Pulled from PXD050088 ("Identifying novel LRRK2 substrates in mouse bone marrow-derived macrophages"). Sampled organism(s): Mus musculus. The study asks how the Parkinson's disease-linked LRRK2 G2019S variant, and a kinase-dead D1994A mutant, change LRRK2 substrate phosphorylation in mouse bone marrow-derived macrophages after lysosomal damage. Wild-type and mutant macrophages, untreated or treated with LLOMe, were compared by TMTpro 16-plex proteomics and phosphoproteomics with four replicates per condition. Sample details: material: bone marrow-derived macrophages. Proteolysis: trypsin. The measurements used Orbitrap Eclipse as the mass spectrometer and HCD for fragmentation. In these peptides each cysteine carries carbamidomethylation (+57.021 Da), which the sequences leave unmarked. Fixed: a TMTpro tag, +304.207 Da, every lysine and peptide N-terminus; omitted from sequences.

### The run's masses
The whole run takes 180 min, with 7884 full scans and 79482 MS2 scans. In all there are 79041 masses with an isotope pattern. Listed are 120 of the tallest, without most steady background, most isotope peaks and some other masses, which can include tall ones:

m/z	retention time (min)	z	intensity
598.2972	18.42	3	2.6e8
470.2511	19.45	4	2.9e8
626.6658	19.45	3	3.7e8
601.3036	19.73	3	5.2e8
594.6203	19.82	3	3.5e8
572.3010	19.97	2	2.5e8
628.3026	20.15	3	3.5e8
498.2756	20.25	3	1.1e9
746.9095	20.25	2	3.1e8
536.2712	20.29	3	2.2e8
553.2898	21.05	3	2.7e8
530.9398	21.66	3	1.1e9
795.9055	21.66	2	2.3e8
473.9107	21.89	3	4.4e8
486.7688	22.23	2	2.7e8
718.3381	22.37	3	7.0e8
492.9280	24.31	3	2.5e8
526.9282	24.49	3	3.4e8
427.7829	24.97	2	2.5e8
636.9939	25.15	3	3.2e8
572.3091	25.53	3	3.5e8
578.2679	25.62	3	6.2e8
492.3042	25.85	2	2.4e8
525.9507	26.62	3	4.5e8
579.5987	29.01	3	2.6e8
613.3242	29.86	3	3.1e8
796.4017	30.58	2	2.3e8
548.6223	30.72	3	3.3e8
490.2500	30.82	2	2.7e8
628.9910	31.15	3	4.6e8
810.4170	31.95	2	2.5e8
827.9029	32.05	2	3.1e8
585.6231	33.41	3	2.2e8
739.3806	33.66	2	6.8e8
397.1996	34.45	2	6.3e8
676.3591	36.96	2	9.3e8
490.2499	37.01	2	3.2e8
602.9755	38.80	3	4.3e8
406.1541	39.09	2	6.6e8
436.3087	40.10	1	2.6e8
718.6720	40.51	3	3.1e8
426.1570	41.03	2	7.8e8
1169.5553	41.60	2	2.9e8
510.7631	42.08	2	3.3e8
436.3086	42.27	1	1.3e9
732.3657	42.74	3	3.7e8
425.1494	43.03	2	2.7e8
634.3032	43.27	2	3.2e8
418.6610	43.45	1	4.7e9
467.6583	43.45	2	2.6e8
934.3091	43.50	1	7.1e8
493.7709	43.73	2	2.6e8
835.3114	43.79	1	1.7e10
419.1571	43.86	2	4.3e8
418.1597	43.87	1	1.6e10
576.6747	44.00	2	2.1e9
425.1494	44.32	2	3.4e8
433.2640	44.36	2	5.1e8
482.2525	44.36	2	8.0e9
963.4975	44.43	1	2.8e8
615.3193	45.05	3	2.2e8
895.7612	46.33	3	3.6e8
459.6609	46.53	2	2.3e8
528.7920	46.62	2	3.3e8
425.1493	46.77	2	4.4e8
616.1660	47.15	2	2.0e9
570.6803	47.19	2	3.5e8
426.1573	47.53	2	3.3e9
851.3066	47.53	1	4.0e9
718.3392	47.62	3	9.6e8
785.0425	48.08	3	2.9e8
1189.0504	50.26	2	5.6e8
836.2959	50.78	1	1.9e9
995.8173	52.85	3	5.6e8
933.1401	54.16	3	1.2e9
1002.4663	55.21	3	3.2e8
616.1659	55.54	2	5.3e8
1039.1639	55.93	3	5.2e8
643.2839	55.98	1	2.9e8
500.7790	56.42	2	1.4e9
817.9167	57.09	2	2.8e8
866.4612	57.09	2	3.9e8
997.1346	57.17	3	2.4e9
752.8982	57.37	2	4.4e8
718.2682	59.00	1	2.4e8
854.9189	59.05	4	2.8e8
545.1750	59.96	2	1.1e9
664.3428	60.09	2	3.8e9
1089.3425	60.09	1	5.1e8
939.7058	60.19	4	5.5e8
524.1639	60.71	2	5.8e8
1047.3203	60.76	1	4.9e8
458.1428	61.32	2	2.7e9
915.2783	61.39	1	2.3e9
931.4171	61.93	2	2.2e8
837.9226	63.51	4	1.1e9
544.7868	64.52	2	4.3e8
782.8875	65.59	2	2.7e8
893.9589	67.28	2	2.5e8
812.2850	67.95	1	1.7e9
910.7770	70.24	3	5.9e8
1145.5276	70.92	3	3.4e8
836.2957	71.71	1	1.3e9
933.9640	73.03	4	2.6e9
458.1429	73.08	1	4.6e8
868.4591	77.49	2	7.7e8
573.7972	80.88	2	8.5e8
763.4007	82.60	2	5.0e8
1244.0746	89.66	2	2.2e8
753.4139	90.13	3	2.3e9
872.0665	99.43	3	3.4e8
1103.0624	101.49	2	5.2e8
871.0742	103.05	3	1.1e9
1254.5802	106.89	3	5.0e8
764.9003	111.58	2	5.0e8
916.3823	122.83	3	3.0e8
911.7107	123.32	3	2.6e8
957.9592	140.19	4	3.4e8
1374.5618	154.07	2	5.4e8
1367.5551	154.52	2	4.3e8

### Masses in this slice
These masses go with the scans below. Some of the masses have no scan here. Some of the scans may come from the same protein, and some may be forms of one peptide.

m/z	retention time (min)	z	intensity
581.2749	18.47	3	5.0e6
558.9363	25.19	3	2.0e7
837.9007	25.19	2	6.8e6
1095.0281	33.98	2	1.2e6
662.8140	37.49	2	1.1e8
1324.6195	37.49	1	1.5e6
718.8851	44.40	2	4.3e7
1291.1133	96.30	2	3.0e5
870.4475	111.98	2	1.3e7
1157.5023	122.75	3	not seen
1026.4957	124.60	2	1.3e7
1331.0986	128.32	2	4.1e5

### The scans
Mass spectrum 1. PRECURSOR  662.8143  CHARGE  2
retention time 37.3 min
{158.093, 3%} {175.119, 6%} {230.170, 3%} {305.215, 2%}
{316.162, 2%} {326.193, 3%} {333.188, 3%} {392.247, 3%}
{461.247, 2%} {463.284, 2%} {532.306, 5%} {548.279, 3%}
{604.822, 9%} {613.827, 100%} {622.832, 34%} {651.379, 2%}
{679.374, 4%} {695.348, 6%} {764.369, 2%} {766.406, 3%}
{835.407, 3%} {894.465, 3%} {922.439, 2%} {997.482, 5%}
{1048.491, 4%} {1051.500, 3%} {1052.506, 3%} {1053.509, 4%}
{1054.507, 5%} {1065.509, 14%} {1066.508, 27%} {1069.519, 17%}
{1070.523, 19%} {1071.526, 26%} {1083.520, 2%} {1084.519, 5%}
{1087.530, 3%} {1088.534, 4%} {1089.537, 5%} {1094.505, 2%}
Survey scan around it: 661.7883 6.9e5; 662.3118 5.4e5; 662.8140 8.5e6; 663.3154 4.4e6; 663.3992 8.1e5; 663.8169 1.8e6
Matched peaks: 158.093 = y1-NH3, 175.119 = y1, 305.215 = cleaved tag, 316.162 = y3-NH3, 333.188 = y3, 392.247 = b1, 461.247 = y4, 463.284 = b2, 532.306 = b3-H3PO4, 548.279 = y5, 613.827 = p-H3PO4++, 679.374 = b4-H3PO4, 695.348 = y6, 764.369 = y7-H3PO4, 766.406 = b5-H3PO4, 835.407 = y8-H3PO4, 894.465 = b6-H3PO4
First choice: SAS(ph)FSQGTR
Probability: 0.99
From: GRB2-associated-binding protein 2 (Gab2, Q9Z1S8)

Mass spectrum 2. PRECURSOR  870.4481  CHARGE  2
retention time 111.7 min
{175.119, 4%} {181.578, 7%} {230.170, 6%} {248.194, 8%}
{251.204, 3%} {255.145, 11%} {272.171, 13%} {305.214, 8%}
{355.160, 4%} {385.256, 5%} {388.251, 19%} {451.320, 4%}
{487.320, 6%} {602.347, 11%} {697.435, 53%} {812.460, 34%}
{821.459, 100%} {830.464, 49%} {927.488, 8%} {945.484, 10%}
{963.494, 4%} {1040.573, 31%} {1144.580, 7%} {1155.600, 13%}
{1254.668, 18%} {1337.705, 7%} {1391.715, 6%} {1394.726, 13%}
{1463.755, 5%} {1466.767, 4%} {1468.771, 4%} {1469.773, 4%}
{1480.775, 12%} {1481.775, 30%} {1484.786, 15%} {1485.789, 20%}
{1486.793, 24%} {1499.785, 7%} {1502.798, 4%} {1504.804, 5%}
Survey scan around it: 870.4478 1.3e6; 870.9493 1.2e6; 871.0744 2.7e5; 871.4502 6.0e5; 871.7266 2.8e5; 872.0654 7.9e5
Matched peaks: 175.119 = y1, 255.145 = y2-NH3, 272.171 = y2, 305.214 = cleaved tag, 385.256 = y3, 487.320 = b2-H3PO4, 602.347 = b3-H3PO4, 697.435 = y6, 812.460 = y7, 821.459 = p-H3PO4++, 830.464 = b5-H3PO4, 927.488 = y8, 945.484 = b6-H3PO4, 1040.573 = y9, 1144.580 = b8-H3PO4, 1155.600 = y10, 1254.668 = y11
First choice: T(ph)VDIDDAQILPR
Probability: 0.99
From: Ral GTPase-activating protein subunit alpha-1 (Ralgapa1, Q6GYP7)

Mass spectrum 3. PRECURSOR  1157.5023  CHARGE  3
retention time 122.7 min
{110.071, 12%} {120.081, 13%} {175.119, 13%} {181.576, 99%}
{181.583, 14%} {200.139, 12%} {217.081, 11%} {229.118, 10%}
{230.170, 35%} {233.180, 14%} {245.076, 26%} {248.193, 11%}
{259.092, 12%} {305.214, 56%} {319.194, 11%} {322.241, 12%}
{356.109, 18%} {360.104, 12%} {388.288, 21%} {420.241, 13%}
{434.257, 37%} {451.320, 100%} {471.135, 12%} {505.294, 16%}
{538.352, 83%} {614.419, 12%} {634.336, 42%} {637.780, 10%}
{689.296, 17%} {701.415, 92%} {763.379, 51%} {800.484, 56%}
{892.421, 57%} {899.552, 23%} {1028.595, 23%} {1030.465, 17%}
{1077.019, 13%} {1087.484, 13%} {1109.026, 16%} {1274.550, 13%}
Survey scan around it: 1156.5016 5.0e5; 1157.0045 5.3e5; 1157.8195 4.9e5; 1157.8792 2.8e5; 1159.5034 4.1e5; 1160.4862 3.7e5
Matched peaks: 305.214 = cleaved tag, 451.320 = y1, 538.352 = y2
First choice: TEEVET(ph)AEESGS(ph)PTEVETTEM(ox)WSK
Probability: 0.15
Other possibilities: EAPGSGGGDGGGDPGGDGAHPDARGPVS(ph)GPCAAAR, probability 0.15; TEEVET(ph)AEESGSPTEVETT(ph)EM(ox)WSK, probability 0.05; TEEVET(ph)AEESGSPTEVET(ph)TEM(ox)WSK, probability 0.05
From: CEP295 N-terminal-like protein (Cep295nl, Q497N6), if the peptide is right

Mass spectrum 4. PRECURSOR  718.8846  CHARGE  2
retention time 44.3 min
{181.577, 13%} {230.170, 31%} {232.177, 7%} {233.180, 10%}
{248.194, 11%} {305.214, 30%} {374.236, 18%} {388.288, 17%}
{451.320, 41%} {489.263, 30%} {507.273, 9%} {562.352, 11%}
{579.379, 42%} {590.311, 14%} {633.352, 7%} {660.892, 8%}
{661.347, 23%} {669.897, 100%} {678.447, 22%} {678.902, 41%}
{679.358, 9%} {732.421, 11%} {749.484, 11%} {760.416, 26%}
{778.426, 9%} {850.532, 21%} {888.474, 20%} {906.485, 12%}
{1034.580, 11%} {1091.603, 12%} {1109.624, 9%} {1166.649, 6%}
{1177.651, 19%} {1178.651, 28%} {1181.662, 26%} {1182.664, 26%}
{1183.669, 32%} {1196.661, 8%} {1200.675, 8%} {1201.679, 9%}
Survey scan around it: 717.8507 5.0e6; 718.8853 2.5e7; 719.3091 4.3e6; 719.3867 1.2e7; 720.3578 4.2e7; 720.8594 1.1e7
Matched peaks: 305.214 = cleaved tag, 451.320 = y1, 489.263 = b2-H3PO4, 562.352 = y2-NH3, 579.379 = y2, 590.311 = b3-H3PO4, 661.347 = b4-H3PO4, 669.897 = p-H3PO4++, 678.447 = y3, 749.484 = y4, 760.416 = b5-H3PO4, 850.532 = y5, 888.474 = b6-H3PO4
First choice: S(ph)DTAVQK
Probability: 0.95
From: GRB2-associated-binding protein 2 (Gab2, Q9Z1S8)

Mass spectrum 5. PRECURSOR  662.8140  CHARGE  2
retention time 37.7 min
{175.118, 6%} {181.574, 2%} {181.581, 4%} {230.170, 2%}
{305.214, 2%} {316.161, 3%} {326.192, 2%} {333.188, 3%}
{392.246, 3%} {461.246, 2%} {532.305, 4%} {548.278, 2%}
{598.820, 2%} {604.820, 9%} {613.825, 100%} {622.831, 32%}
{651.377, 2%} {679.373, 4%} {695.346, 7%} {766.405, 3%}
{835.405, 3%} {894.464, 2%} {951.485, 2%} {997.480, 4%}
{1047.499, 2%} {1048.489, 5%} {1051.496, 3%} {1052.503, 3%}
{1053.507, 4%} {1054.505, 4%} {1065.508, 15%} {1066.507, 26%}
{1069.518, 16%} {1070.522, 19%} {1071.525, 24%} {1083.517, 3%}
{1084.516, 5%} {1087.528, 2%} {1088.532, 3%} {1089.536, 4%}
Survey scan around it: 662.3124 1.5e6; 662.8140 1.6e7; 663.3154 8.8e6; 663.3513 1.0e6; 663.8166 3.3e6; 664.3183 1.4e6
Same precursor as scan 1 and at about the same time. The peaks in common include scan 1's b1, y1, y3, y4, y5 and y6.
Matched peaks: 175.118 = y1, 305.214 = cleaved tag, 316.161 = y3-NH3, 333.188 = y3, 392.246 = b1, 461.246 = y4, 532.305 = b3-H3PO4, 548.278 = y5, 613.825 = p-H3PO4++, 679.373 = b4-H3PO4, 695.346 = y6, 766.405 = b5-H3PO4, 835.405 = y8-H3PO4, 894.464 = b6-H3PO4, 951.485 = b7-H3PO4
First choice: SAS(ph)FSQGTR
Probability: 0.98
From: GRB2-associated-binding protein 2 (Gab2, Q9Z1S8)

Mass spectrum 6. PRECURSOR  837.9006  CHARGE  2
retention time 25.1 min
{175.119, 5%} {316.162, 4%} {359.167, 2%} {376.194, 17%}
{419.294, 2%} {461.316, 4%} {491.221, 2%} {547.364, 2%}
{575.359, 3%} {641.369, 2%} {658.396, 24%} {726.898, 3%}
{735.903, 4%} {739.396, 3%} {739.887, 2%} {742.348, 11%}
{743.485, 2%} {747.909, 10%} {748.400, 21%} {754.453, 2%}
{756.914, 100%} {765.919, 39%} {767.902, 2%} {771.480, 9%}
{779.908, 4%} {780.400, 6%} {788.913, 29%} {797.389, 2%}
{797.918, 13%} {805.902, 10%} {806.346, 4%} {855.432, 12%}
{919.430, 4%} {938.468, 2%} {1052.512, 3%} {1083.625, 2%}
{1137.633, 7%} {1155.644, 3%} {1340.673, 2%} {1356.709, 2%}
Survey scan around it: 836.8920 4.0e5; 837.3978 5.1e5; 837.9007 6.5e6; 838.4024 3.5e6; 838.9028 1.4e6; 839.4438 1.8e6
Matched peaks: 175.119 = y1, 359.167 = y3-NH3, 376.194 = y3, 461.316 = b1, 491.221 = y4, 547.364 = a2, 575.359 = b2, 658.396 = b3-H3PO4, 742.348 = y7-CH4SO, 771.480 = b4-H3PO4, 788.913 = p-H3PO4++, 805.902 = p-CH4SO++, 806.346 = y7, 855.432 = y8-CH4SO, 919.430 = y8
First choice: RNT(ph)LPAM(ox)DNSR
Probability: 0.99
From: GRB2-associated-binding protein 2 (Gab2, Q9Z1S8)

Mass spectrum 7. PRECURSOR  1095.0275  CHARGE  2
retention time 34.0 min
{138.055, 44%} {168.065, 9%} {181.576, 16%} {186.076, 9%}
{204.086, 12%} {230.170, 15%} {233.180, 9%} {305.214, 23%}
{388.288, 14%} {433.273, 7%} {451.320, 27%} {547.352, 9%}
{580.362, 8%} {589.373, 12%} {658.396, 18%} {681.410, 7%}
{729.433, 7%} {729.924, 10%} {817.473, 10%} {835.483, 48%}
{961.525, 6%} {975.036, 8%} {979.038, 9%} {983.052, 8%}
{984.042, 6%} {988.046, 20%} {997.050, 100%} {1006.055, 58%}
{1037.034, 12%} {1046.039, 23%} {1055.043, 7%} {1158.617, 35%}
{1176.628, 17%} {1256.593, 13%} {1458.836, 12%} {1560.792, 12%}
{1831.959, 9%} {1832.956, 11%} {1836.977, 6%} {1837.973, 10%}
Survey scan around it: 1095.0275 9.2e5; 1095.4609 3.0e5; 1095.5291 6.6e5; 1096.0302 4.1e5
Matched peaks: 305.214 = cleaved tag, 433.273 = b1, 451.320 = y1, 580.362 = y2, 589.373 = b2, 658.396 = b3-H3PO4, 681.410 = y3, 729.433 = b4-H3PO4, 817.473 = y5-H2O, 835.483 = y5, 961.525 = y7-H3PO4, 1046.039 = p-H3PO4++, 1256.593 = b9-H3PO4
First choice: QRS(ph)ATTTGS(ph)PGTEK
Probability: 0.65
Other possibilities: QRSAT(ph)TTGS(ph)PGTEK, probability 0.10; QRSATT(ph)TGS(ph)PGTEK, probability 0.10; QRSATTT(ph)GS(ph)PGTEK, probability 0.05
From: Ral GTPase-activating protein subunit alpha-1 (Ralgapa1, Q6GYP7)

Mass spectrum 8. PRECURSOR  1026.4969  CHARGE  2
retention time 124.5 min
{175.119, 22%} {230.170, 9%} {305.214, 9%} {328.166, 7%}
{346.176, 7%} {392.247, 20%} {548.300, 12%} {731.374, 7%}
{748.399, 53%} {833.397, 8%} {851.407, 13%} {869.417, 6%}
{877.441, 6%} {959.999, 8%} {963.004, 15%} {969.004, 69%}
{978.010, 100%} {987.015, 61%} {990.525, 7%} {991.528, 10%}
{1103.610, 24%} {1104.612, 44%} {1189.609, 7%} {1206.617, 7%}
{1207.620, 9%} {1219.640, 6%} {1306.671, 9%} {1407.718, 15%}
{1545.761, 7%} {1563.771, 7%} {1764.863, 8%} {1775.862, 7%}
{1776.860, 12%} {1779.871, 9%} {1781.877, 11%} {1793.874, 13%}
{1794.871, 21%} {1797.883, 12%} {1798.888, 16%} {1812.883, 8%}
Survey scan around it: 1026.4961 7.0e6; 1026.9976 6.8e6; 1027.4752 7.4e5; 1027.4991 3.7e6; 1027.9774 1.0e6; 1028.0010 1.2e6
Matched peaks: 175.119 = y1, 305.214 = cleaved tag, 328.166 = PFT-H2O internal, 346.176 = PFT internal, 392.247 = b1, 548.300 = b3-H3PO4, 731.374 = y6-NH3, 748.399 = y6, 851.407 = b6-H3PO4, 877.441 = y7, 990.525 = y8, 1103.610 = y9, 1206.617 = b9-H3PO4, 1207.620 = b9-H3PO4 13C
First choice: SSS(ph)TSDILEPFTVER
Probability: 0.40
Other possibilities: SSSTS(ph)DILEPFTVER, probability 0.30; SS(ph)STSDILEPFTVER, probability 0.20; SSST(ph)SDILEPFTVER, probability 0.10
From: Ral GTPase-activating protein subunit alpha-1 (Ralgapa1, Q6GYP7)

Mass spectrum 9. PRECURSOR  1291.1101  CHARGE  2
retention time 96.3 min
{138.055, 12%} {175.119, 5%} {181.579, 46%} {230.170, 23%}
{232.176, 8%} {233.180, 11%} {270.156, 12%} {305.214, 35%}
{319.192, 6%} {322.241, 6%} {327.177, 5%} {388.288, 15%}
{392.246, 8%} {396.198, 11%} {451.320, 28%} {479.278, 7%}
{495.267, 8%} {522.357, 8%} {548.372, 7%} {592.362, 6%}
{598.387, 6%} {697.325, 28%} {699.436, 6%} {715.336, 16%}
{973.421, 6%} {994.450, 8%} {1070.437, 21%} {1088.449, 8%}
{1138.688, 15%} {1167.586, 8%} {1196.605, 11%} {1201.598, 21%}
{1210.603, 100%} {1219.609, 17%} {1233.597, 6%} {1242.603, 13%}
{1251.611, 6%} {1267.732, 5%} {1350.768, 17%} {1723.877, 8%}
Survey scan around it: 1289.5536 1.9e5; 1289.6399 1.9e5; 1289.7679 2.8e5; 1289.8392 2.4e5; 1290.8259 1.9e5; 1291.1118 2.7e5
Matched peaks: 305.214 = cleaved tag, 392.246 = b1, 451.320 = y1, 479.278 = b2, 592.362 = b3, 598.387 = y2, 699.436 = y3
First choice: SSLT(ph)GSETDNEDVYTFK
Probability: 0.45
Other possibilities: SSLTGS(ph)ETDNEDVYTFK, probability 0.25; SSLTGSETDNEDVY(ph)TFK, probability 0.10; SSLTGSET(ph)DNEDVYTFK, probability 0.10
From: GRB2-associated-binding protein 2 (Gab2, Q9Z1S8)

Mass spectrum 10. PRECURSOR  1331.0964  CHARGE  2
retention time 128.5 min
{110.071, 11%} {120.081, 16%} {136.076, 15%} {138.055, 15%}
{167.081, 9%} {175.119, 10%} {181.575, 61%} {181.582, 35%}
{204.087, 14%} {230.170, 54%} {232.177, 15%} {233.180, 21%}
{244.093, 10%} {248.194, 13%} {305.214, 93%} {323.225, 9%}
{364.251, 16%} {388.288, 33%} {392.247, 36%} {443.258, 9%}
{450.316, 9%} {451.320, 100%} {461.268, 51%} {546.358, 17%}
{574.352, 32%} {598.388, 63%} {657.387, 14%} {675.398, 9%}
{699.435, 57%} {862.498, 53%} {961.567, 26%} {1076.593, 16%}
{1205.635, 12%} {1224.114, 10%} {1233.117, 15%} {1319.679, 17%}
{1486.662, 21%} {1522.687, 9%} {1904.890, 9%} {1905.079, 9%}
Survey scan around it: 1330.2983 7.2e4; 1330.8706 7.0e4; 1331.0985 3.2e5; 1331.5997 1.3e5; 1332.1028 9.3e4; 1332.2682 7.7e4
Matched peaks: 120.081 = imm(F), 136.076 = imm(Y), 244.093 = NE internal, 305.214 = cleaved tag, 364.251 = a1, 392.247 = b1, 451.320 = y1, 461.268 = b2-H3PO4, 574.352 = b3-H3PO4, 598.388 = y2, 675.398 = b4-H3PO4, 699.435 = y3, 862.498 = y4, 961.567 = y5, 1076.593 = y6, 1205.635 = y7, 1319.679 = y8
First choice: SS(ph)LTGS(ph)ETDNEDVYTFK
Probability: 0.55
Other possibilities: SS(ph)LTGSET(ph)DNEDVYTFK, probability 0.25; SSLT(ph)GS(ph)ETDNEDVYTFK, probability 0.05
From: GRB2-associated-binding protein 2 (Gab2, Q9Z1S8)

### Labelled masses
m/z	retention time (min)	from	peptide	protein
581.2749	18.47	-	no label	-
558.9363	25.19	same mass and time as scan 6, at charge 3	RNT(ph)LPAM(ox)DNSR	Gab2
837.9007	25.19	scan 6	RNT(ph)LPAM(ox)DNSR	Gab2
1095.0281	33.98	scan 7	QRS(ph)ATTTGS(ph)PGTEK (site uncertain)	Ralgapa1
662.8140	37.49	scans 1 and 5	SAS(ph)FSQGTR	Gab2
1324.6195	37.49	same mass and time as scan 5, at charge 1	SAS(ph)FSQGTR	Gab2
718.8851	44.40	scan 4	S(ph)DTAVQK	Gab2
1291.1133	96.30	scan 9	SSLT(ph)GSETDNEDVYTFK (site uncertain)	Gab2
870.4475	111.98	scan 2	T(ph)VDIDDAQILPR	Ralgapa1
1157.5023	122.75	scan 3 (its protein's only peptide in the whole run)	TEEVET(ph)AEESGS(ph)PTEVETTEM(ox)WSK (only a guess)	Cep295nl, if the peptide is right (rests on one peptide)
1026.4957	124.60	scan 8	SSS(ph)TSDILEPFTVER (site uncertain)	Ralgapa1
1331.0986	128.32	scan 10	SS(ph)LTGS(ph)ETDNEDVYTFK (site uncertain)	Gab2

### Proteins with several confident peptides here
- Scans 1, 4, 5, 6, 9 and 10: 4 peptides of GRB2-associated-binding protein 2 (Gab2, Q9Z1S8). These scans cover residues 209-217, 220-226, 277-293 and 386-396 of its 665 residues.
- Scans 2, 7 and 8: 3 peptides of Ral GTPase-activating protein subunit alpha-1 (Ralgapa1, Q6GYP7). These scans cover residues 731-744, 753-764 and 794-808 of its 2035 residues.